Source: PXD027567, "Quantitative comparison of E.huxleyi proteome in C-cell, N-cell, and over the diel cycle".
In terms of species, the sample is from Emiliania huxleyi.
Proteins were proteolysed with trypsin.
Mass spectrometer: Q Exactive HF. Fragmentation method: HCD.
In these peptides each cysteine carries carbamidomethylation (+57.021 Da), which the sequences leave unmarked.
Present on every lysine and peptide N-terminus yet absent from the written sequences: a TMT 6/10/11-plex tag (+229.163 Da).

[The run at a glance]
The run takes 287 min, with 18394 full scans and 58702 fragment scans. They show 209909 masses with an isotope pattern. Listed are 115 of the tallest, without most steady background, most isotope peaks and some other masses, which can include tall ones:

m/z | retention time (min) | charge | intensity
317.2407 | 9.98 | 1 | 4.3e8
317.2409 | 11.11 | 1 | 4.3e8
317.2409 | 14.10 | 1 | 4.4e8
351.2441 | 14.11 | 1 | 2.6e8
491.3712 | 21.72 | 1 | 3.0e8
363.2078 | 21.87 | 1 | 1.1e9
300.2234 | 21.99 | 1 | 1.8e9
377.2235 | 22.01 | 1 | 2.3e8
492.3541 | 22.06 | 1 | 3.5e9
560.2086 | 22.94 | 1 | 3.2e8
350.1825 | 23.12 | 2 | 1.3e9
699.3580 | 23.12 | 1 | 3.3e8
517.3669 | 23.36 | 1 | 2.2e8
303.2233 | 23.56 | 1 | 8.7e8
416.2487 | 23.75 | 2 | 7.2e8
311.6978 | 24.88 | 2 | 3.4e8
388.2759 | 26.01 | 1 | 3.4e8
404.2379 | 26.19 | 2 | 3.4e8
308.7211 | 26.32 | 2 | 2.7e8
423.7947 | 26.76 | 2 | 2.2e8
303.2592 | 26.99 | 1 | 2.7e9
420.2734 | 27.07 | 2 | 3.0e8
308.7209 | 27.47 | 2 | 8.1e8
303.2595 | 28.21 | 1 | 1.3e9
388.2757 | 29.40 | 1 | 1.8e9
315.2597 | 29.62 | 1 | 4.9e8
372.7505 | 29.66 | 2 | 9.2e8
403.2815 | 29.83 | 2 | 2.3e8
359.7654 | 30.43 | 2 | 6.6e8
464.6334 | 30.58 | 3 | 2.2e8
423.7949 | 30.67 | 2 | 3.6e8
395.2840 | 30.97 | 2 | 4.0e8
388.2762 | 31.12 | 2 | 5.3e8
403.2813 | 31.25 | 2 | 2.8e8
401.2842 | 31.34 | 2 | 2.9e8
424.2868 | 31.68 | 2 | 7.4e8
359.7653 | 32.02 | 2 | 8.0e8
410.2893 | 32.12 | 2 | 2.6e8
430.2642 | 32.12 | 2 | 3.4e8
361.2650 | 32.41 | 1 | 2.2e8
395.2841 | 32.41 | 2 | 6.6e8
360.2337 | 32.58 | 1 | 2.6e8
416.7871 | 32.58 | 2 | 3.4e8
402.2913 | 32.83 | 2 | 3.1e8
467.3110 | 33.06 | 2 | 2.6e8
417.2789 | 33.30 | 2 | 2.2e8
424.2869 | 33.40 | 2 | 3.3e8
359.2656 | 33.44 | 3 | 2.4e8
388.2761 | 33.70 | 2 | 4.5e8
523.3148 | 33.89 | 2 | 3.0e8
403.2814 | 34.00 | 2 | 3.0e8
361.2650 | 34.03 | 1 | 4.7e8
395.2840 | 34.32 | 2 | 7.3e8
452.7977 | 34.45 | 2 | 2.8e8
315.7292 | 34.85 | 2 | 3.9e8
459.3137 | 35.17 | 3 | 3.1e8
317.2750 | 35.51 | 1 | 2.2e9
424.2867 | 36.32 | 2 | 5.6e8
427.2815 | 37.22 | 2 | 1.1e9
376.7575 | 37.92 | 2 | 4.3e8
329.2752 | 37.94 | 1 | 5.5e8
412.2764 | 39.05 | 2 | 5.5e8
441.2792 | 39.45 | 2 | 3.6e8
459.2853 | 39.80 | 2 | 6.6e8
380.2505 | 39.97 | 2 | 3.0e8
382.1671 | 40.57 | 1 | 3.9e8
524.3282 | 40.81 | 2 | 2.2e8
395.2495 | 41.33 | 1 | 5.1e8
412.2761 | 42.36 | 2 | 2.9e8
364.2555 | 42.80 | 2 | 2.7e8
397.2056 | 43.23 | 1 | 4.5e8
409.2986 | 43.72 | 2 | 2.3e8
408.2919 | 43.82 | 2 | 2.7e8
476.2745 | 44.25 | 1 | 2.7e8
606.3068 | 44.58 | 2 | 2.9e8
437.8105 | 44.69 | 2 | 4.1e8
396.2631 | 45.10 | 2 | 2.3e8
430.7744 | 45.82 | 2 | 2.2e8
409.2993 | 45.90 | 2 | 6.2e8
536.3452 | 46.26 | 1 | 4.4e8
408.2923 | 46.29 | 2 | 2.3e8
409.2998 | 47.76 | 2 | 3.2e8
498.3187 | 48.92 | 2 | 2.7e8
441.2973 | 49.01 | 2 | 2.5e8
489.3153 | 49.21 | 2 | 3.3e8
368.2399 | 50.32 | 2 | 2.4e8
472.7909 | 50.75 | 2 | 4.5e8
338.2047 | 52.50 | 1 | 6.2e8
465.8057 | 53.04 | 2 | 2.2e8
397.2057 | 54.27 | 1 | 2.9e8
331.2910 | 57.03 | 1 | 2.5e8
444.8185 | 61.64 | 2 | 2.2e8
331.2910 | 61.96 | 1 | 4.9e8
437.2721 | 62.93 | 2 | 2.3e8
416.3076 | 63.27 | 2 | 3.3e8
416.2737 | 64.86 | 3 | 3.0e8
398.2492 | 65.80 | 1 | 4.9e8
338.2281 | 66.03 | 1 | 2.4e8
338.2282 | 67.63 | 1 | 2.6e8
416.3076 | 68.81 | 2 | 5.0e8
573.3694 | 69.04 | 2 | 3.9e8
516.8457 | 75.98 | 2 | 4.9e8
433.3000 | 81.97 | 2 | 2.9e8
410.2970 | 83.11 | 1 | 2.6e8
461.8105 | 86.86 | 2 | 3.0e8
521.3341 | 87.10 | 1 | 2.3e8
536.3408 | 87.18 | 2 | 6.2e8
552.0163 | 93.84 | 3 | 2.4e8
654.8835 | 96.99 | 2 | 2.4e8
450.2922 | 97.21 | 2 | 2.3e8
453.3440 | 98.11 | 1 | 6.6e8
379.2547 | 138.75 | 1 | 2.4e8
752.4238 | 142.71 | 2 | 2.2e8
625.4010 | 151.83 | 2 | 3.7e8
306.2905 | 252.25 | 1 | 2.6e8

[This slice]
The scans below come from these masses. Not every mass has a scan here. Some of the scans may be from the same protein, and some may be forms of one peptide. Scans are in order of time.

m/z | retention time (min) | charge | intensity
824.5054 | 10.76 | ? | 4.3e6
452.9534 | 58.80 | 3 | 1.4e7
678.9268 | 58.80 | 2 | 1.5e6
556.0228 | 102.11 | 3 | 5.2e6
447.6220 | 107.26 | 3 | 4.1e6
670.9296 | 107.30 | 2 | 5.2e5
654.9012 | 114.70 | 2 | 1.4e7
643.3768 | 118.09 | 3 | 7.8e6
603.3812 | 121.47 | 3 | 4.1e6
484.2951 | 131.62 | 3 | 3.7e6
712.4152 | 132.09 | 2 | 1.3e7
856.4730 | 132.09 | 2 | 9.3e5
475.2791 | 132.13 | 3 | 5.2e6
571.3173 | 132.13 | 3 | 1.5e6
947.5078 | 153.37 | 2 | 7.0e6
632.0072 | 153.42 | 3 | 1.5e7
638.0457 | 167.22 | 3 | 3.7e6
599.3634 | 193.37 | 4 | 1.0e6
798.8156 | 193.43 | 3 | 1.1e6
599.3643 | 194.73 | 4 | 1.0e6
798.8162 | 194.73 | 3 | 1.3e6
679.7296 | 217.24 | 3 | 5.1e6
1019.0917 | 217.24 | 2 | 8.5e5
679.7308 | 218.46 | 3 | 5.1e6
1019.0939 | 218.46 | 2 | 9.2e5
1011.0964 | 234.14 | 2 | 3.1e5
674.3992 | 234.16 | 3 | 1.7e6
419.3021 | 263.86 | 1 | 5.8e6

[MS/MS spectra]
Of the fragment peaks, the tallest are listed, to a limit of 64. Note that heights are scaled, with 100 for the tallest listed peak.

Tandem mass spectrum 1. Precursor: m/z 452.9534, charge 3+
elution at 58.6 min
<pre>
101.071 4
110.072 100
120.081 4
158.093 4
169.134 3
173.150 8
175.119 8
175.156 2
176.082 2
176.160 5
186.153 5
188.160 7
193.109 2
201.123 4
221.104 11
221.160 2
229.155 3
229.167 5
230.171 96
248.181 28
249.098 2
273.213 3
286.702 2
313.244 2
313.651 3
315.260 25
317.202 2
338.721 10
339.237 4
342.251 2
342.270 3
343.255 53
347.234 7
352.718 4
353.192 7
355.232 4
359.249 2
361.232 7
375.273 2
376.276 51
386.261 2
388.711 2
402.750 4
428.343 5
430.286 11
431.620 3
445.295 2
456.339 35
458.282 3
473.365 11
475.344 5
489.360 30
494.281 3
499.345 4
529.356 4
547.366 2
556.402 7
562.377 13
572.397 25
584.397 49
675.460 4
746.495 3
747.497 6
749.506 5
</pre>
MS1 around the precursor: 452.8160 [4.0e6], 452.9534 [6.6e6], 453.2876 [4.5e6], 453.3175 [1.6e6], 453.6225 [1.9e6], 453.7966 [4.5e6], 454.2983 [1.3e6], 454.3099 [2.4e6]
Plausible peptides:
* IIQHM(ox)LK [very high]
Assignments:
- y1, 376.276
- y2, 489.360
- b1, 343.255
- b2, 456.339
- b3, 584.397
- b4++, 361.232
- y1-NH3, 359.249
- y3-CH4SO, 572.397
- b4-NH3++, 352.718
- a1, 315.260
- a2, 428.343
- a3, 556.402
- p-CH4SO+++, 431.620
- immonium Q, 101.071
- immonium H, 110.072
- tag ion, 230.171

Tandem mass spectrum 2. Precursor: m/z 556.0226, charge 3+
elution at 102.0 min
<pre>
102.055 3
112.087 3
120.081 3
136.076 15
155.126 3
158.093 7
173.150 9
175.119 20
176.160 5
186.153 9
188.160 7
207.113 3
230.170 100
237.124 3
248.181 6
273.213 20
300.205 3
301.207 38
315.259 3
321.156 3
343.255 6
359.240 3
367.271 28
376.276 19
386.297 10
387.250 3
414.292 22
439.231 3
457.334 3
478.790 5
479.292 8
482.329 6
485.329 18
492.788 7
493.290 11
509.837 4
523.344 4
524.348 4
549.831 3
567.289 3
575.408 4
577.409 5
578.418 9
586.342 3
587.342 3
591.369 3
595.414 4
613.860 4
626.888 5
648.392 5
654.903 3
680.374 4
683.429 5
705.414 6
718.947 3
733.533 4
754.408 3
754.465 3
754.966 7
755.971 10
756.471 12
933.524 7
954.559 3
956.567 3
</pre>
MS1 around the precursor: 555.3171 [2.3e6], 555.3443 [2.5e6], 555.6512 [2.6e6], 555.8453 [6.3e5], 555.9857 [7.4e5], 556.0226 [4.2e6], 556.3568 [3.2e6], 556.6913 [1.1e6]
Plausible peptides:
* AIAYGLDKK [low]
* ALAYGLDKK [low]
Assignments (best match):
- y1, 376.276
- y2, 733.533
- y2++, 367.271
- y5++, 509.837
- y6++, 591.369
- y7++, 626.888
- y8++, 683.429
- b1, 301.207
- b2, 414.292
- b3, 485.329
- b4, 648.392
- b5, 705.414
- b7, 933.524
- a1, 273.213
- a2, 386.297
- a3, 457.334
- immonium Y, 136.076
- tag ion, 230.170

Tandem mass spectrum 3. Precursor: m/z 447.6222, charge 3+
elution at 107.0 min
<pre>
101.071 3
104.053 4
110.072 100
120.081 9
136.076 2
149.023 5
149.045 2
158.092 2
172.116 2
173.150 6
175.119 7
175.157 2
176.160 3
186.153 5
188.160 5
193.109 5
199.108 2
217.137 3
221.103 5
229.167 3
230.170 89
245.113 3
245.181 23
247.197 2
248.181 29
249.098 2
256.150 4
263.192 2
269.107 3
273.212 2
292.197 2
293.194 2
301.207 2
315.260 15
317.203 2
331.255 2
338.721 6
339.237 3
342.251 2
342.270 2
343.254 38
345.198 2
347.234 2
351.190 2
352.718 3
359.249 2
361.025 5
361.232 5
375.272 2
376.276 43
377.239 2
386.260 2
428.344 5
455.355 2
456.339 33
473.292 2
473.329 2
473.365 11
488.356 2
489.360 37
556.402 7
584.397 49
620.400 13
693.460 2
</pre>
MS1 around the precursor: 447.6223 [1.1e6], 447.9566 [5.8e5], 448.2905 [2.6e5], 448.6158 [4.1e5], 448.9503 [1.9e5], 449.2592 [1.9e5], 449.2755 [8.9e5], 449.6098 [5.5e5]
Against scan 1, the neutral mass is about 15.99 Da lighter. Recurring here: scan 1's b1, b2, b3, b4++, y1 and y2.
Plausible peptides:
* IIQHMLK [very high]
Assignments:
- y1, 376.276
- y2, 489.360
- y2++, 245.181
- y3, 620.400
- b1, 343.254
- b2, 456.339
- b3, 584.397
- b4++, 361.232
- y1-NH3, 359.249
- b4-NH3++, 352.718
- a1, 315.260
- a2, 428.344
- a3, 556.402
- int. HM, 269.107
- immonium Q, 101.071
- immonium M, 104.053
- immonium H, 110.072
- tag ion, 230.170

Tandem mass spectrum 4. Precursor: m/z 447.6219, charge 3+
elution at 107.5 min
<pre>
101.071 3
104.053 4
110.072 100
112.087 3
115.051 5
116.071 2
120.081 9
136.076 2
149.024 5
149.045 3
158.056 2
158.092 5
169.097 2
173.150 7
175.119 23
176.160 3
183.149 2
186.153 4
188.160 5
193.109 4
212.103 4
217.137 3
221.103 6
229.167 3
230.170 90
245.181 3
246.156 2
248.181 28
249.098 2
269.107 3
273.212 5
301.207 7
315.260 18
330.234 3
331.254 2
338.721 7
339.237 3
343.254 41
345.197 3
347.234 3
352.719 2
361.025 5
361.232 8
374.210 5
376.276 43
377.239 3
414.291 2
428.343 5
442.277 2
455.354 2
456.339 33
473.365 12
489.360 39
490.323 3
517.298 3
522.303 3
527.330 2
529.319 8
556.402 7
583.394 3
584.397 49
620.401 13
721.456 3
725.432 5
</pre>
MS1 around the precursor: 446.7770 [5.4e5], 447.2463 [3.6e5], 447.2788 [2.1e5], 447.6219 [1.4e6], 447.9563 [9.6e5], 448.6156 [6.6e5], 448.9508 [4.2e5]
The same precursor as scan 3. The peaks in common include scan 3's b1, b2, b3, b4++, y1, y2, y2++ and y3.
Plausible peptides:
* IIQHMLK [very high]
Assignments:
- y1, 376.276
- y2, 489.360
- y2++, 245.181
- y3, 620.401
- b1, 343.254
- b2, 456.339
- b3, 584.397
- b4, 721.456
- b4++, 361.232
- b4-NH3++, 352.719
- a1, 315.260
- a2, 428.343
- a3, 556.402
- int. HM, 269.107
- immonium Q, 101.071
- immonium M, 104.053
- immonium H, 110.072
- tag ion, 230.170

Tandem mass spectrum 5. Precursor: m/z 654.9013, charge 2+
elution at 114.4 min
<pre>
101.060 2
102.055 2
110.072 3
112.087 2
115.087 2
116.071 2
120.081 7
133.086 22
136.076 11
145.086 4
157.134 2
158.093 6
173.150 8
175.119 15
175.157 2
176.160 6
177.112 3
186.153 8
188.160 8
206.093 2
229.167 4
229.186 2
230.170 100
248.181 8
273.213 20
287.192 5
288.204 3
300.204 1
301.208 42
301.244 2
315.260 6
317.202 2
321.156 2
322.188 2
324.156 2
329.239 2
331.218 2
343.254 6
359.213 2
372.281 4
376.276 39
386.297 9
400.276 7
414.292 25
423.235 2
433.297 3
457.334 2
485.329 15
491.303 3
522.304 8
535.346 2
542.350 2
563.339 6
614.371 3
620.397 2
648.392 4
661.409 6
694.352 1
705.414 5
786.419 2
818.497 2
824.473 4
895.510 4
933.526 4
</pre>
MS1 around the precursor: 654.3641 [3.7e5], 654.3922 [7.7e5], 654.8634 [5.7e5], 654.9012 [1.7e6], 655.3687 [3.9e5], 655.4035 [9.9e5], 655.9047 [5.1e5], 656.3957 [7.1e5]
Plausible peptides:
* AIAYGLDK [low]
* ALAYGLDK [low]
Assignments (best match):
- y1, 376.276
- y2, 491.303
- y4, 661.409
- y5, 824.473
- y6, 895.510
- b1, 301.208
- b2, 414.292
- b3, 485.329
- b4, 648.392
- b5, 705.414
- b6, 818.497
- b7, 933.526
- a1, 273.213
- a2, 386.297
- a3, 457.334
- a4, 620.397
- immonium Y, 136.076
- tag ion, 230.170

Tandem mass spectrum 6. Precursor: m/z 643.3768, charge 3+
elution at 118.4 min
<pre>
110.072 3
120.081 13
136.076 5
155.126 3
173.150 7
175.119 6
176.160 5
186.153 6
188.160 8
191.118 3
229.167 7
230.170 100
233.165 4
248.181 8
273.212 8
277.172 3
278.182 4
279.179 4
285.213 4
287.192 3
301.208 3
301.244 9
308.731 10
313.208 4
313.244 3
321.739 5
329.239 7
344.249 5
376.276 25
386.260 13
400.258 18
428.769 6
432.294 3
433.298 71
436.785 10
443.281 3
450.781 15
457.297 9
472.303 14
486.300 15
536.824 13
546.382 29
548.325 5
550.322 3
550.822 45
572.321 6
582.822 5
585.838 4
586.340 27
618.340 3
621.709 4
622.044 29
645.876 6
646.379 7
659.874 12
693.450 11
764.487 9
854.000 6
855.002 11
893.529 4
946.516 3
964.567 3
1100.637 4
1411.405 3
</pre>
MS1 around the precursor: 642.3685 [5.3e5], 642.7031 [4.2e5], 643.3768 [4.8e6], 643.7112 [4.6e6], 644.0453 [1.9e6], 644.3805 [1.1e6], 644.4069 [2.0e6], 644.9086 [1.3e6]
Plausible peptides:
* M(ox)KETAEAFLGK [very high]
Assignments:
- y1, 376.276
- y2, 433.298
- y3, 546.382
- y4, 693.450
- y5, 764.487
- y6, 893.529
- b6++, 582.822
- b7++, 618.340
- b6-CH4SO, 1100.637
- p-CH4SO+++, 622.044
- p++, 964.567
- immonium F, 120.081
- tag ion, 230.170

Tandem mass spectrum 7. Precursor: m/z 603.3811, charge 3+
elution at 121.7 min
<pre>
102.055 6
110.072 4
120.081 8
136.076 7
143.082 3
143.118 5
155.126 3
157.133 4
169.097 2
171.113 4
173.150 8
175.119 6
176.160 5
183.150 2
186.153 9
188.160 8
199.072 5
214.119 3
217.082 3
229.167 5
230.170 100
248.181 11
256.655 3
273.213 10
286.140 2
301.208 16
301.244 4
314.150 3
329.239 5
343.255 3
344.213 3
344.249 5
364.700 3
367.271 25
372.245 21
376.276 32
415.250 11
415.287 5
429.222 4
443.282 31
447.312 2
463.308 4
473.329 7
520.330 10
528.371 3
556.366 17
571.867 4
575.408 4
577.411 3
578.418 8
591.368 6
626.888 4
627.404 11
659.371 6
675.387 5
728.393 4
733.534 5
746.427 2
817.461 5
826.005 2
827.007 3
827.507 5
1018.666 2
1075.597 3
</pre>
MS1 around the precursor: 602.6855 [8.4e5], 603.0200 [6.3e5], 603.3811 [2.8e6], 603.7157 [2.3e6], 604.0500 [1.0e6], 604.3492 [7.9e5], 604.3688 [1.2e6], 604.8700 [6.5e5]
Plausible peptides:
* AAAIAYGLDKK [low]
* AAALAYGLDKK [low]
Assignments (best match):
- y1, 376.276
- y2, 733.534
- y2++, 367.271
- y5, 1018.666
- y6++, 591.368
- y7++, 626.888
- b1, 301.208
- b2, 372.245
- b3, 443.282
- b4, 556.366
- b5, 627.404
- b9, 1075.597
- a1, 273.213
- a2, 344.249
- a3, 415.287
- a4, 528.371
- int. GLD, 286.140
- immonium Y, 136.076
- tag ion, 230.170

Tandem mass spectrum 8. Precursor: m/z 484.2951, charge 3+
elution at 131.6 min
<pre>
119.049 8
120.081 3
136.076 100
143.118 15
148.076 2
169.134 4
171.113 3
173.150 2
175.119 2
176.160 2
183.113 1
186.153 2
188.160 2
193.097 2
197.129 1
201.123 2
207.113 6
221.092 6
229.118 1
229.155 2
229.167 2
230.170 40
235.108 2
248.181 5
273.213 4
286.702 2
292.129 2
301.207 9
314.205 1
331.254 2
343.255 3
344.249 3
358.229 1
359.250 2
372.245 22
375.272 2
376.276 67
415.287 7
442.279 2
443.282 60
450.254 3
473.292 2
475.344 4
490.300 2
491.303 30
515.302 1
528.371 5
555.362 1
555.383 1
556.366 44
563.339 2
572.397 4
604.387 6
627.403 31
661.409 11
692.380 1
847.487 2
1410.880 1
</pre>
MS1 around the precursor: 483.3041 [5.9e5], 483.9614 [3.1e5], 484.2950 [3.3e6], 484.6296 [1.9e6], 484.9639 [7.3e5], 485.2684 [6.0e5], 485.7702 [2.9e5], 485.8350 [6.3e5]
Plausible peptides:
* AAAIAYGLDK [low]
* AAALAYGLDK [low]
Assignments (best match):
- y1, 376.276
- y2, 491.303
- y3, 604.387
- y4, 661.409
- b1, 301.207
- b2, 372.245
- b3, 443.282
- b4, 556.366
- b5, 627.403
- b7, 847.487
- y1-NH3, 359.250
- y2-H2O, 473.292
- a1, 273.213
- a2, 344.249
- a3, 415.287
- a4, 528.371
- int. GL-CO, 143.118
- int. GL, 171.113
- int. YG-CO, 193.097
- int. LD-CO, 201.123
- int. AY-CO, 207.113
- int. YG, 221.092
- int. LD, 229.118
- int. AY, 235.108
- int. AYG, 292.129
- immonium Y, 136.076
- tag ion, 230.170

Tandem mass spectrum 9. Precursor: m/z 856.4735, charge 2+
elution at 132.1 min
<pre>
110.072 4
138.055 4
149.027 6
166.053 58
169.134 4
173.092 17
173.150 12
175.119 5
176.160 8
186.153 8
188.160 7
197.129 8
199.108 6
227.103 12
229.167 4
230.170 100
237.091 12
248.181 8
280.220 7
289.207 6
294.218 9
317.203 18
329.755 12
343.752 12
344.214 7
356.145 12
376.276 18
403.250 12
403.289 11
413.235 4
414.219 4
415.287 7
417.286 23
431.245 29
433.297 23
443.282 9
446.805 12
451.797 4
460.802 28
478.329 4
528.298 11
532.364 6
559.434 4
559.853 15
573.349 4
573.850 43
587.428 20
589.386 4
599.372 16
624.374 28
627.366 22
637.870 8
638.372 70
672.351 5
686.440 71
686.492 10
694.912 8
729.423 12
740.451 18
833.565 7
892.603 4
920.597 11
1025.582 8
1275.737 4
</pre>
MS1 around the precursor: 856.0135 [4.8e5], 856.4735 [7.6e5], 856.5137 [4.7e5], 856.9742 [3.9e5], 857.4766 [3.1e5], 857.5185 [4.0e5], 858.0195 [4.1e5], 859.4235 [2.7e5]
Plausible peptides:
* KVFSPEEISAM(ox) [very high]
Assignments:
- y1, 166.053
- y2, 237.091
- b1, 587.428
- b2, 686.492
- b3, 833.565
- b4, 920.597
- b6++, 573.850
- b7, 1275.737
- b7++, 638.372
- b8++, 694.912
- y2-CH4SO, 173.092
- b9-H2O++, 729.423
- a1, 559.434
- a4, 892.603
- int. PEE, 356.145
- tag ion, 230.170

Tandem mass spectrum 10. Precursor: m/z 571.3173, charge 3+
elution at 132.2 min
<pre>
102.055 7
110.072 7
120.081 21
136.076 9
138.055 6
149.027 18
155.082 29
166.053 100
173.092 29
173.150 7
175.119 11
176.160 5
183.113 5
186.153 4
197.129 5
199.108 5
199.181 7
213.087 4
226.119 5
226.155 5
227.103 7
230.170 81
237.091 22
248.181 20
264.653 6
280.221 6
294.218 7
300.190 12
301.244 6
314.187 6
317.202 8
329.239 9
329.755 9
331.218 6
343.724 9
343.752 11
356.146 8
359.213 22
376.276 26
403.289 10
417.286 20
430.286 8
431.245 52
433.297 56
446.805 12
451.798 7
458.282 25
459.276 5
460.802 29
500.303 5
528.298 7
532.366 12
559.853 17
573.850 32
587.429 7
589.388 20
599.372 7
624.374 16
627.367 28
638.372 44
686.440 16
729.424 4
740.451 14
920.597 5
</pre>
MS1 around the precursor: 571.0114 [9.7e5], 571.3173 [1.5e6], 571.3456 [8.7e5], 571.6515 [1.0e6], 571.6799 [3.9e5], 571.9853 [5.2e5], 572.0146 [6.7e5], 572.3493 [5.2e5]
Same neutral mass as scan 9, at another charge and at about the same time. Shared peaks include scan 9's b1, b4, b6++, b7++, y1 and y2.
Plausible peptides:
* KVFSPEEISAM(ox) [very high]
Assignments:
- y1, 166.053
- y2, 237.091
- b1, 587.429
- b1++, 294.218
- b2++, 343.752
- b3++, 417.286
- b4, 920.597
- b4++, 460.802
- b6++, 573.850
- b7++, 638.372
- y2-CH4SO, 173.092
- b4-H2O++, 451.798
- b9-H2O++, 729.424
- int. PEE, 356.146
- immonium E, 102.055
- immonium F, 120.081
- tag ion, 230.170

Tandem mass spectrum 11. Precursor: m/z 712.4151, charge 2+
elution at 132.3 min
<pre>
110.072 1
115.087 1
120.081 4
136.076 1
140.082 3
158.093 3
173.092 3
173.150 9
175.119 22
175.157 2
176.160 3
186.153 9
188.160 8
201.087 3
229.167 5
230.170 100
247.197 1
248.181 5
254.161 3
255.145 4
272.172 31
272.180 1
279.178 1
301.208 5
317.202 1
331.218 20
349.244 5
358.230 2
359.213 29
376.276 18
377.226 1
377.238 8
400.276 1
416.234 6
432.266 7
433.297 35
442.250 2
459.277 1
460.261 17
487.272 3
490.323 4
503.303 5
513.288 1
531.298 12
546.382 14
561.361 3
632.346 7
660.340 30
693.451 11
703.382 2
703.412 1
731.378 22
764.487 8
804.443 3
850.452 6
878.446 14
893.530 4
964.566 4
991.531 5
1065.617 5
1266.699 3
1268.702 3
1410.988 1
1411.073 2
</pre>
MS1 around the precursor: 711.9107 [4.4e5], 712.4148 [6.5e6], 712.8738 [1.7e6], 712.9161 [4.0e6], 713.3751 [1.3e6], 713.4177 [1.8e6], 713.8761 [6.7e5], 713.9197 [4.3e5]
Compared with scan 6, the neutral mass is about 504.29 Da lighter. Shared peaks include that scan's y1, y2, y3, y4, y5 and y6.
Plausible peptides:
* ETAEAFLGK [very high]
Assignments:
- y1, 376.276
- y2, 433.297
- y3, 546.382
- y4, 693.451
- y5, 764.487
- y6, 893.530
- y7, 964.566
- y8, 1065.617
- b1, 359.213
- b2, 460.261
- b3, 531.298
- b4, 660.340
- b5, 731.378
- b6, 878.446
- b7, 991.531
- b2-H2O, 442.250
- b3-H2O, 513.288
- a1, 331.218
- a2, 432.266
- a3, 503.303
- a4, 632.346
- a5, 703.382
- a6, 850.452
- p-H2O++, 703.412
- int. TA, 173.092
- int. AE, 201.087
- immonium F, 120.081
- tag ion, 230.170

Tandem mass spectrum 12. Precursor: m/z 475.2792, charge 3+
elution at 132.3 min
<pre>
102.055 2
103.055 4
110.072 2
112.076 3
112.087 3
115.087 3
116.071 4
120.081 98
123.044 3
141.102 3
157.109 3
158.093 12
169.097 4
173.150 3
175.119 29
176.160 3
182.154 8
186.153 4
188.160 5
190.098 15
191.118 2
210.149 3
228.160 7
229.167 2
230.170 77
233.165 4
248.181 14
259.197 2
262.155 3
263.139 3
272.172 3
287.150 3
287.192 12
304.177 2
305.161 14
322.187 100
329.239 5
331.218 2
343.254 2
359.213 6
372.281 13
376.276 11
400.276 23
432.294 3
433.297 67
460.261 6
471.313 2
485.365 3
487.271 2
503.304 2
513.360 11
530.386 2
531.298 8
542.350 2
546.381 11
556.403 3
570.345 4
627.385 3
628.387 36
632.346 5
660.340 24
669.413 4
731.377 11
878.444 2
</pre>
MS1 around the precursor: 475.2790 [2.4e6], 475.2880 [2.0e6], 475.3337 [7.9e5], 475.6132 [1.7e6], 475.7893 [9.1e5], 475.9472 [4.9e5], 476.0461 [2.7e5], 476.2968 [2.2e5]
Same neutral mass as scan 11, at another charge and at about the same time. The peaks in common include that scan's b2, b3, b4, b5, b6, y1, y2 and y3.
Plausible peptides:
* ETAEAFLGK [very high]
Assignments:
- y1, 376.276
- y2, 433.297
- y3, 546.381
- b1, 359.213
- b2, 460.261
- b3, 531.298
- b4, 660.340
- b5, 731.377
- b6, 878.444
- a1, 331.218
- a3, 503.304
- a4, 632.346
- immonium E, 102.055
- immonium F, 120.081
- tag ion, 230.170

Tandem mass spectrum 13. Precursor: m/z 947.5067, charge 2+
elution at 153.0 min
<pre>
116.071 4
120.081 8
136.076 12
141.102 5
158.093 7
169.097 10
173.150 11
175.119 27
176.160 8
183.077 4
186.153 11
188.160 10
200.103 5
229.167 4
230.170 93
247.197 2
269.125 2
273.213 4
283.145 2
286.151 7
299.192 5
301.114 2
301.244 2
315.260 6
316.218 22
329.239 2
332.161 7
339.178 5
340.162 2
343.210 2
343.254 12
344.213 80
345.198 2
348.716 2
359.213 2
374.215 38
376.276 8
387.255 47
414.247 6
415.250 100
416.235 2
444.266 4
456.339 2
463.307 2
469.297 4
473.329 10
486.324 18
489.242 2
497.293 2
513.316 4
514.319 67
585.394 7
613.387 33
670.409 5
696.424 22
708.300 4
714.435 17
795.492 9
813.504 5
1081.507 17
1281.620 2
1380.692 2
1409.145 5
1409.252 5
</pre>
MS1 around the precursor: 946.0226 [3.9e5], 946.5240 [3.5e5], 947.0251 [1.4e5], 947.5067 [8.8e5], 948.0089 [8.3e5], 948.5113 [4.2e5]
Plausible peptides:
* NAVVTVPAYFNDAQR [very high]
Assignments:
- y1, 175.119
- y3, 374.215
- y4, 489.242
- y9, 1081.507
- y11, 1281.620
- y12, 1380.692
- b1, 344.213
- b2, 415.250
- b3, 514.319
- b4, 613.387
- b5, 714.435
- b6, 813.504
- y1-NH3, 158.093
- y2-NH3, 286.151
- b3-NH3, 497.293
- b5-H2O, 696.424
- b6-H2O, 795.492
- a1, 316.218
- a2, 387.255
- a3, 486.324
- a4, 585.394
- int. PA-CO, 141.102
- int. PA, 169.097
- int. AQ, 200.103
- int. NDA, 301.114
- int. PAY, 332.161
- int. PAYFND, 708.300
- immonium F, 120.081
- immonium Y, 136.076
- tag ion, 230.170

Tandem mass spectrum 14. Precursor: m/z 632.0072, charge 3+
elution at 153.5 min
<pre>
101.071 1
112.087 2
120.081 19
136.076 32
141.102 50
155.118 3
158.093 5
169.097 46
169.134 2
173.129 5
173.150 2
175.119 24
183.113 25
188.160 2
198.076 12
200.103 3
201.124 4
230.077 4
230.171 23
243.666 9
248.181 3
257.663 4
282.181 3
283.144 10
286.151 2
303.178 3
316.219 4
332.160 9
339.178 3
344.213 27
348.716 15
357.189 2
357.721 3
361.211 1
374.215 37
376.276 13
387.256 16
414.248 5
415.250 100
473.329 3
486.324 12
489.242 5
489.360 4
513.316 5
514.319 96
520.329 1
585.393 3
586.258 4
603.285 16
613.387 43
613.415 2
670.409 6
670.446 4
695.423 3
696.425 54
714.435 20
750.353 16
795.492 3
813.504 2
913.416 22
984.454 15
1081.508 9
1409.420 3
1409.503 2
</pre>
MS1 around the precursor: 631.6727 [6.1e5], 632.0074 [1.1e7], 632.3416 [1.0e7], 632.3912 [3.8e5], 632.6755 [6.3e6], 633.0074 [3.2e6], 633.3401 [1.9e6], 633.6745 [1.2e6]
Same neutral mass as scan 13, in a different charge state. Shared peaks include that scan's b3, b4, b5, b6, y1, y3, y4 and y9.
Plausible peptides:
* NAVVTVPAYFNDAQR [very high]
Assignments:
- y1, 175.119
- y2, 303.178
- y3, 374.215
- y4, 489.242
- y5, 603.285
- y6, 750.353
- y7, 913.416
- y8, 984.454
- y9, 1081.508
- b1, 344.213
- b2, 415.250
- b3, 514.319
- b4, 613.387
- b5, 714.435
- b6, 813.504
- y1-NH3, 158.093
- y2-NH3, 286.151
- y3-NH3, 357.189
- y5-NH3, 586.258
- b5-H2O, 696.425
- b6-H2O, 795.492
- a1, 316.219
- a2, 387.256
- a3, 486.324
- a4, 585.393
- int. PA-CO, 141.102
- int. PA, 169.097
- int. VT-CO, 173.129
- int. VT-H2O, 183.113
- int. AQ, 200.103
- int. VT, 201.124
- int. ND, 230.077
- int. PAY, 332.160
- immonium Q, 101.071
- immonium R-NH3, 112.087
- immonium F, 120.081
- immonium Y, 136.076
- tag ion, 230.171

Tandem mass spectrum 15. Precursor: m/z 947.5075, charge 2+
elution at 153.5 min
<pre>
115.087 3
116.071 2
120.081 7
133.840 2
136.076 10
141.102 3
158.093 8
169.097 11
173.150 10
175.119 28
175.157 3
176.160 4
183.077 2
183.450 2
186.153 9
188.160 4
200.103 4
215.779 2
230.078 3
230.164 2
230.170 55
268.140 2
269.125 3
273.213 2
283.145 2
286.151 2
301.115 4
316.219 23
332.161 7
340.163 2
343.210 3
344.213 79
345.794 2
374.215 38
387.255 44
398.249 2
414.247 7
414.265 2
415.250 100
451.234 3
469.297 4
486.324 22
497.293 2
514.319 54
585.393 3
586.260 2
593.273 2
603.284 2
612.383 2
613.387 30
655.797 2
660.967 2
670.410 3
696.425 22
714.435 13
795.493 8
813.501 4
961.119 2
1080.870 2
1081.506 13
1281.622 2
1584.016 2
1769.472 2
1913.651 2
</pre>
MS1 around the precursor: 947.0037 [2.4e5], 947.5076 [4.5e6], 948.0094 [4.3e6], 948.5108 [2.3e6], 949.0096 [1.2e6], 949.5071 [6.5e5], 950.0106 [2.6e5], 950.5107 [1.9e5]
The same neutral mass as scan 14, in a different charge state and at about the same time. Shared peaks include scan 14's b3, b4, b5, b6, y1, y3, y5 and y9.
Plausible peptides:
* NAVVTVPAYFNDAQR [very high]
Assignments:
- y1, 175.119
- y3, 374.215
- y5, 603.284
- y9, 1081.506
- y11, 1281.622
- b1, 344.213
- b2, 415.250
- b3, 514.319
- b4, 613.387
- b5, 714.435
- b6, 813.501
- y1-NH3, 158.093
- y2-NH3, 286.151
- y5-NH3, 586.260
- b3-NH3, 497.293
- b5-H2O, 696.425
- b6-H2O, 795.493
- a1, 316.219
- a2, 387.255
- a3, 486.324
- a4, 585.393
- int. PA-CO, 141.102
- int. PA, 169.097
- int. AQ, 200.103
- int. ND, 230.078
- int. NDA, 301.115
- int. PAY, 332.161
- int. PAYFN, 593.273
- immonium F, 120.081
- immonium Y, 136.076
- tag ion, 230.170

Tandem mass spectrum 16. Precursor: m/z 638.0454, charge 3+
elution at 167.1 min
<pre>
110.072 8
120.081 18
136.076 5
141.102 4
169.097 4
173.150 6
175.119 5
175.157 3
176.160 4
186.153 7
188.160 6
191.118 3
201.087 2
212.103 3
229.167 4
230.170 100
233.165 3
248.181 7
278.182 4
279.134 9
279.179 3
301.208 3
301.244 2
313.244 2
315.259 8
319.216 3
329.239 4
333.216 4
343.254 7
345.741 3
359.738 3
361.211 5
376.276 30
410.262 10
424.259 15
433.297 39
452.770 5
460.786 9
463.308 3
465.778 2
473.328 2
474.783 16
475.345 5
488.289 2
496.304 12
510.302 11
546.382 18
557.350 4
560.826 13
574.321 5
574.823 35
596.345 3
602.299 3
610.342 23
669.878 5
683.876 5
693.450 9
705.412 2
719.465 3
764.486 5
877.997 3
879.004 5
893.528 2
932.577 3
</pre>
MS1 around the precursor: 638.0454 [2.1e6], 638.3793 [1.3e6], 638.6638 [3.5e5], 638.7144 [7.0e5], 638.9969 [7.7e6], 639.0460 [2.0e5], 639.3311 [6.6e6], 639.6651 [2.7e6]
Relative to scan 6, the neutral mass is about 15.99 Da lighter. The peaks in common include that scan's y1, y2, y3, y4, y5 and y6. Shifted by that mass, divided by the ion's charge: scan 6's b6++ to 574.823, b7++ to 610.342.
Plausible peptides:
* MKETAEAFLGK [very high]
Assignments:
- y1, 376.276
- y2, 433.297
- y3, 546.382
- y4, 693.450
- y5, 764.486
- y6, 893.528
- b1, 361.211
- b2++, 359.738
- b3++, 424.259
- b4++, 474.783
- b5++, 510.302
- b6++, 574.823
- b7++, 610.342
- b8++, 683.876
- b4-H2O++, 465.778
- a1, 333.216
- int. AE, 201.087
- immonium F, 120.081
- tag ion, 230.170

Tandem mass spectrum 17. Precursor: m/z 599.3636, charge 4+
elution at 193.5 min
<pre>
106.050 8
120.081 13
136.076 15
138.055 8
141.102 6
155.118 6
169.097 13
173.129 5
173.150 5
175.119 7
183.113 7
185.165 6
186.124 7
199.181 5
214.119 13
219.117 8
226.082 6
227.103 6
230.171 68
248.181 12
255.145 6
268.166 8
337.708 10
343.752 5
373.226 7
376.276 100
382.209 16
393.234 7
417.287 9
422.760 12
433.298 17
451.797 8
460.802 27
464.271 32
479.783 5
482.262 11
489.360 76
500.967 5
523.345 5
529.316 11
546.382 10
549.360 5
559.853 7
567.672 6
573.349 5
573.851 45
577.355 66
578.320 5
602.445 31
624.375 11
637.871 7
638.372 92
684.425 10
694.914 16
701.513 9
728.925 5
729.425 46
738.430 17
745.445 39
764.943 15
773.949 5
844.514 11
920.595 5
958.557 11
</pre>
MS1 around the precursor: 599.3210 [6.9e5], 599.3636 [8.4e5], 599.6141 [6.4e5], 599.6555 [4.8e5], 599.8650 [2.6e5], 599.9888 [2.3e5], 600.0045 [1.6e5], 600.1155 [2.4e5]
Relative to scan 9, this peptide measures about 682.49 Da heavier. Shared peaks include that scan's b4, b6++, b7++ and b8++.
Plausible peptides:
* KVFSPEEISAM(ox)VLIK [very high]
Assignments:
- y1, 376.276
- y2, 489.360
- y3, 602.445
- y4, 701.513
- b2++, 343.752
- b3++, 417.287
- b4, 920.595
- b4++, 460.802
- b6++, 573.851
- b7++, 638.372
- b8++, 694.914
- b9++, 738.430
- b10++, 773.949
- y11-H2O++, 728.925
- b4-H2O++, 451.797
- b9-H2O++, 729.425
- b10-H2O++, 764.943
- int. PE, 227.103
- immonium F, 120.081
- tag ion, 230.171

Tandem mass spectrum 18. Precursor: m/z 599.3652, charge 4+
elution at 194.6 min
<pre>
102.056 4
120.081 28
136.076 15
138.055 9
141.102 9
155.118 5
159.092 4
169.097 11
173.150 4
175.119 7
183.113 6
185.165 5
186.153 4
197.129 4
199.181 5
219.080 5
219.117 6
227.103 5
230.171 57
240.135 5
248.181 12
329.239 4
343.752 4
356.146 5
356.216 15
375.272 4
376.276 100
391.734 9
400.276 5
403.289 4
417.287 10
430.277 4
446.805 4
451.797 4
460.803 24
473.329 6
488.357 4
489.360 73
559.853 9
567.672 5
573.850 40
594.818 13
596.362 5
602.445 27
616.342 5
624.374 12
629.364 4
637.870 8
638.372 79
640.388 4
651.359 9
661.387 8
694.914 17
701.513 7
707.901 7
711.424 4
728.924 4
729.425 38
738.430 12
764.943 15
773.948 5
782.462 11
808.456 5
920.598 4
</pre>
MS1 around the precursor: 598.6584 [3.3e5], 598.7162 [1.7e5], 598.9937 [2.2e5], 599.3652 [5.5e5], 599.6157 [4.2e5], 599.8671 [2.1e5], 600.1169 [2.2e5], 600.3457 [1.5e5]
The same precursor as scan 17. Shared peaks include that scan's b7++, b8++, b9++, b10++, y1, y2, y3 and y4.
Plausible peptides:
* KVFSPEEISAM(ox)VLIK [very high]
Assignments:
- y1, 376.276
- y2, 489.360
- y3, 602.445
- y4, 701.513
- b2++, 343.752
- b3++, 417.287
- b4, 920.598
- b4++, 460.803
- b6++, 573.850
- b7++, 638.372
- b8++, 694.914
- b9++, 738.430
- b10++, 773.948
- y11-H2O++, 728.924
- b4-H2O++, 451.797
- b7-H2O++, 629.364
- b9-H2O++, 729.425
- b10-H2O++, 764.943
- int. AM(ox), 219.080
- int. PE, 227.103
- int. PEE, 356.146
- immonium E, 102.056
- immonium F, 120.081
- tag ion, 230.171

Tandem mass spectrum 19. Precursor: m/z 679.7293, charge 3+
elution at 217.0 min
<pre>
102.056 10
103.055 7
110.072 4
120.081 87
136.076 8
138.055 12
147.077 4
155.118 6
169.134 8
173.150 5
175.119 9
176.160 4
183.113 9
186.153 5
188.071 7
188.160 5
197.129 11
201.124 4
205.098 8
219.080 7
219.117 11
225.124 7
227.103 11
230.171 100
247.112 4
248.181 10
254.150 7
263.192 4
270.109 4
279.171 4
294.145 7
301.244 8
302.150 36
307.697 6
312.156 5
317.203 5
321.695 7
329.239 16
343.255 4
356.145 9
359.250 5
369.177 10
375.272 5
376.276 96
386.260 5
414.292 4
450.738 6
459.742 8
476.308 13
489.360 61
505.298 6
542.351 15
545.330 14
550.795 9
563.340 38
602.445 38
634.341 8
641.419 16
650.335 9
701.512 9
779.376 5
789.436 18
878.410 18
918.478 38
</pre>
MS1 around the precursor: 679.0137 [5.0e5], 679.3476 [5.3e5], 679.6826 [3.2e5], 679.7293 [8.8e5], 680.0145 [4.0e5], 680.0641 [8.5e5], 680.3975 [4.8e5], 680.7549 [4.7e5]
Against scan 17, the neutral mass is about 357.26 Da lighter. Recurring here: scan 17's y1, y2, y3 and y4. Moved by the same mass: that scan's b4 to 563.340 (b3 here).
Plausible peptides:
* VFSPEEISAM(ox)VLIK [very high]
Assignments:
- y1, 376.276
- y2, 489.360
- y3, 602.445
- y4, 701.512
- b1, 329.239
- b2, 476.308
- b3, 563.340
- b5, 789.436
- b6, 918.478
- y1-NH3, 359.250
- b3-H2O, 545.330
- a1, 301.244
- int. IS-H2O, 183.113
- int. IS, 201.124
- int. AM(ox), 219.080
- int. M(ox)V-CO, 219.117
- int. PE, 227.103
- int. M(ox)V, 247.112
- int. PEE, 356.145
- immonium E, 102.056
- immonium F, 120.081
- tag ion, 230.171

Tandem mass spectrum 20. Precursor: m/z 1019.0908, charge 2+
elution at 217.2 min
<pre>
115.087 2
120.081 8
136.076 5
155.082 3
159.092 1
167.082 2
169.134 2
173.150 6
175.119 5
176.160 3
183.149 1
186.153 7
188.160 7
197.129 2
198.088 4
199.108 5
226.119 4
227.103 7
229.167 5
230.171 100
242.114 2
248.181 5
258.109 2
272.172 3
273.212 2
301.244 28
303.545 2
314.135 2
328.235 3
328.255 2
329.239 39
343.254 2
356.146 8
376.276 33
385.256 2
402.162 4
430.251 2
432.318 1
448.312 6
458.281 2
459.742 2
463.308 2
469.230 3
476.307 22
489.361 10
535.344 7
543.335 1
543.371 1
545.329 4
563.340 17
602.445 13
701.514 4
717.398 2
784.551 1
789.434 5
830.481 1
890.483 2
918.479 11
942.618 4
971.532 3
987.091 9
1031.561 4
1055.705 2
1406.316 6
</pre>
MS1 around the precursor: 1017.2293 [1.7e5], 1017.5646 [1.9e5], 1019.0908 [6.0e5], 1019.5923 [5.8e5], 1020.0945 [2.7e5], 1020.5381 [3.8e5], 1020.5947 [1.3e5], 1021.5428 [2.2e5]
The same neutral mass as scan 19, in a different charge state and at about the same time. Recurring here: that scan's b2, b3, b5, b6, y1, y2, y3 and y4.
Plausible peptides:
* VFSPEEISAM(ox)VLIK [very high]
Assignments:
- y1, 376.276
- y2, 489.361
- y3, 602.445
- y4, 701.514
- b1, 329.239
- b2, 476.307
- b3, 563.340
- b5, 789.434
- b6, 918.479
- b7, 1031.561
- y5-CH4SO, 784.551
- y7-CH4SO, 942.618
- y8-CH4SO, 1055.705
- b3-H2O, 545.329
- a1, 301.244
- a2, 448.312
- a3, 535.344
- a6, 890.483
- p-CH4SO++, 987.091
- int. PE-CO, 199.108
- int. PE, 227.103
- int. SPE, 314.135
- int. PEE, 356.146
- int. PEEI, 469.230
- immonium F, 120.081
- tag ion, 230.171

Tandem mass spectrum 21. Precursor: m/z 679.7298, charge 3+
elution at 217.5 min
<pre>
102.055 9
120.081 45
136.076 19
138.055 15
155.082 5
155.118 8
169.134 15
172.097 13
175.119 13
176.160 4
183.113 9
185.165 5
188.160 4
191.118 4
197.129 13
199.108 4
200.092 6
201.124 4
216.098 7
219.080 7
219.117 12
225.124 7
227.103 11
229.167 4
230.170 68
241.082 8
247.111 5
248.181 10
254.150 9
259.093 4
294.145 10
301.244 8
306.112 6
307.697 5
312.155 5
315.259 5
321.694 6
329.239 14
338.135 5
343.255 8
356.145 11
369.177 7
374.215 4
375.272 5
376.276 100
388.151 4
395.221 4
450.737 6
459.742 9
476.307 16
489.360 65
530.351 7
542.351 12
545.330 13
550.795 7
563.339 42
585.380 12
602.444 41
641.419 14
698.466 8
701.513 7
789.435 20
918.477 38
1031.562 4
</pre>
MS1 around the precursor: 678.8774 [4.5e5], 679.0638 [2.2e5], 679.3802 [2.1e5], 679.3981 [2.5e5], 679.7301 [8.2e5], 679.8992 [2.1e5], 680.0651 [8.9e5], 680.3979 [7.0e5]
The same neutral mass as scan 20, at another charge and at about the same time. The peaks in common include that scan's b3, b5, b6, b7, y1, y2, y3 and y4.
Plausible peptides:
* VFSPEEISAM(ox)VLIK [very high]
Assignments:
- y1, 376.276
- y2, 489.360
- y3, 602.444
- y4, 701.513
- b1, 329.239
- b2, 476.307
- b3, 563.339
- b5, 789.435
- b6, 918.477
- b7, 1031.562
- b3-H2O, 545.330
- a1, 301.244
- int. IS-H2O, 183.113
- int. PE-CO, 199.108
- int. IS, 201.124
- int. AM(ox), 219.080
- int. M(ox)V-CO, 219.117
- int. PE, 227.103
- int. EE-H2O, 241.082
- int. M(ox)V, 247.111
- int. EE, 259.093
- int. SAM(ox), 306.112
- int. PEE-H2O, 338.135
- int. PEE, 356.145
- immonium E, 102.055
- immonium F, 120.081
- tag ion, 230.170

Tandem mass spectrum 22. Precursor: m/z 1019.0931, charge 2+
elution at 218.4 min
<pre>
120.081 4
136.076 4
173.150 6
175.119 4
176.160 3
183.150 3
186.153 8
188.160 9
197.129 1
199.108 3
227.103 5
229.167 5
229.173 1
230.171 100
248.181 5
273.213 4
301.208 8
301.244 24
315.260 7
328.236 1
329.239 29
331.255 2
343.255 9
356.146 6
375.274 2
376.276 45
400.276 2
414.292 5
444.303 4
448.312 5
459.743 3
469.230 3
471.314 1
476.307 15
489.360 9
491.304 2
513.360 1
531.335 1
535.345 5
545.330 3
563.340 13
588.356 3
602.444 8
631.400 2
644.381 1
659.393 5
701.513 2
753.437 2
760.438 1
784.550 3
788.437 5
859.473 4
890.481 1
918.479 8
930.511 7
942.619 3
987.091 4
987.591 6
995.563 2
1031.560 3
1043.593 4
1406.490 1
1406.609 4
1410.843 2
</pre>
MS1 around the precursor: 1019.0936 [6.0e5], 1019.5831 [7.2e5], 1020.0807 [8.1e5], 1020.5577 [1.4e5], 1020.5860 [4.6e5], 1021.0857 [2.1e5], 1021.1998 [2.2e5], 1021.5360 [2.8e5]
The same neutral mass as scan 21, at another charge. The peaks in common include that scan's b2, b3, b6, b7, y1, y2, y3 and y4.
Plausible peptides:
* VFSPEEISAM(ox)VLIK [very high]
Assignments:
- y1, 376.276
- y2, 489.360
- y3, 602.444
- y4, 701.513
- b1, 329.239
- b2, 476.307
- b3, 563.340
- b6, 918.479
- b7, 1031.560
- y5-CH4SO, 784.550
- y7-CH4SO, 942.619
- y11-CH4SO, 1410.843
- b3-H2O, 545.330
- a1, 301.244
- a2, 448.312
- a3, 535.345
- a6, 890.481
- p-CH4SO++, 987.091
- int. PEE, 356.146
- int. PEEI, 469.230
- immonium F, 120.081
- tag ion, 230.171
- p-CH4SO++ isotope, 987.591

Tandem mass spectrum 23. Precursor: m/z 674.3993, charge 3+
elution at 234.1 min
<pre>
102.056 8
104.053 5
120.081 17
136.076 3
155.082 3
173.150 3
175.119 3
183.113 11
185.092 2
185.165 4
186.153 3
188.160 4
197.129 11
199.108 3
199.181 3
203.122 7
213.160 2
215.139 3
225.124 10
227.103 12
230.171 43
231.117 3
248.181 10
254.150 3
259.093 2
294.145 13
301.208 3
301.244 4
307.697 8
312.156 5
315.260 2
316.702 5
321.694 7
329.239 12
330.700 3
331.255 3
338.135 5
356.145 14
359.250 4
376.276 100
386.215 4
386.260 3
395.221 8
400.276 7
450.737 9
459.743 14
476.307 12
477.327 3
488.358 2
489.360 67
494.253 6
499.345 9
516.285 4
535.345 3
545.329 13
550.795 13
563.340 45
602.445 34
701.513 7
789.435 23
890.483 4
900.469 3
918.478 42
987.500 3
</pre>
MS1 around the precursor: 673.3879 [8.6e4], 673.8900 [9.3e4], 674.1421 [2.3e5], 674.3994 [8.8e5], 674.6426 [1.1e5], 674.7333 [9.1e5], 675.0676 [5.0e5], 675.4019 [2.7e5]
Against scan 19, this peptide measures about 15.99 Da lighter. Shared peaks include that scan's b2, b3, b5, b6, y1, y2, y3 and y4.
Plausible peptides:
* VFSPEEISAMVLIK [very high]
Assignments:
- y1, 376.276
- y2, 489.360
- y3, 602.445
- y4, 701.513
- b1, 329.239
- b2, 476.307
- b3, 563.340
- b5, 789.435
- b6, 918.478
- y1-NH3, 359.250
- b3-H2O, 545.329
- b6-H2O, 900.469
- a1, 301.244
- a3, 535.345
- a6, 890.483
- int. SP, 185.092
- int. VL-CO, 185.165
- int. PE-CO, 199.108
- int. MV-CO, 203.122
- int. VL, 213.160
- int. PE, 227.103
- int. MV, 231.117
- int. EE, 259.093
- int. PEE-H2O, 338.135
- int. PEE, 356.145
- immonium E, 102.056
- immonium M, 104.053
- immonium F, 120.081
- tag ion, 230.171

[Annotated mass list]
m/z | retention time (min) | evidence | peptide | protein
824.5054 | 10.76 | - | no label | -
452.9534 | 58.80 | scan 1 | IIQHM(ox)LK | Heat shock protein 70 (R1F8P6)
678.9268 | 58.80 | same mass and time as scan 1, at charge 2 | IIQHM(ox)LK | Heat shock protein 70 (R1F8P6)
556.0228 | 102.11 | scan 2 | AIAYGLDKK (I or L uncertain) | Heat shock protein 70 (R1F8P6)
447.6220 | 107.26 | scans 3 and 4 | IIQHMLK | Heat shock protein 70 (R1F8P6)
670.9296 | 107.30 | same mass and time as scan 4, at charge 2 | IIQHMLK | Heat shock protein 70 (R1F8P6)
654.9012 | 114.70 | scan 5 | AIAYGLDK (I or L uncertain) | Heat shock protein 70 (R1F8P6)
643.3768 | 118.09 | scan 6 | M(ox)KETAEAFLGK | Heat shock protein 70 (R1F8P6)
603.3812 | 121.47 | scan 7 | AAAIAYGLDKK (I or L uncertain) | Heat shock protein 70 (R1F8P6)
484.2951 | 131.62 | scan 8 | AAAIAYGLDK (I or L uncertain) | Heat shock protein 70 (R1F8P6)
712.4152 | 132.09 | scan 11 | ETAEAFLGK | Heat shock protein 70 (R1F8P6)
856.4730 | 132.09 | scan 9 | KVFSPEEISAM(ox) | Heat shock protein 70 (R1F8P6)
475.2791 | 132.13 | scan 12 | ETAEAFLGK | Heat shock protein 70 (R1F8P6)
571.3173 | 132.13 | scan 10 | KVFSPEEISAM(ox) | Heat shock protein 70 (R1F8P6)
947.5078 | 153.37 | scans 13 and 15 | NAVVTVPAYFNDAQR | Heat shock protein 70 (R1F8P6)
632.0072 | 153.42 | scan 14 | NAVVTVPAYFNDAQR | Heat shock protein 70 (R1F8P6)
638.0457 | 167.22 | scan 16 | MKETAEAFLGK | Heat shock protein 70 (R1F8P6)
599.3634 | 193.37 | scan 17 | KVFSPEEISAM(ox)VLIK | Heat shock protein 70 (R1F8P6)
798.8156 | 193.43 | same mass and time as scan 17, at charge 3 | KVFSPEEISAM(ox)VLIK | Heat shock protein 70 (R1F8P6)
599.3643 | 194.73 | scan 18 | KVFSPEEISAM(ox)VLIK | Heat shock protein 70 (R1F8P6)
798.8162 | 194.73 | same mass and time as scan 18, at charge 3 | KVFSPEEISAM(ox)VLIK | Heat shock protein 70 (R1F8P6)
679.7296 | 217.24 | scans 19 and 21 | VFSPEEISAM(ox)VLIK | Heat shock protein 70 (R1F8P6)
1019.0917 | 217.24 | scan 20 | VFSPEEISAM(ox)VLIK | Heat shock protein 70 (R1F8P6)
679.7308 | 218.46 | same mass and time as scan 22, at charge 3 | VFSPEEISAM(ox)VLIK | Heat shock protein 70 (R1F8P6)
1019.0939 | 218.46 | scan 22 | VFSPEEISAM(ox)VLIK | Heat shock protein 70 (R1F8P6)
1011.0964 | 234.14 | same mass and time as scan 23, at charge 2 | VFSPEEISAMVLIK | Heat shock protein 70 (R1F8P6)
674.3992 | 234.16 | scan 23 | VFSPEEISAMVLIK | Heat shock protein 70 (R1F8P6)
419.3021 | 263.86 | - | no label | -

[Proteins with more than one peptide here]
- Scans 1, 2, 3, 4, 5, 6, 7, 8, 9, 10, 11, 12, 13, 14, 15, 16, 17, 18, 19, 20, 21, 22 and 23: 11 peptides of Heat shock protein 70 (EMIHUDRAFT_442092, R1F8P6). These scans cover residues 132-157, 161-175, 198-208 and 256-262 of its 657 residues.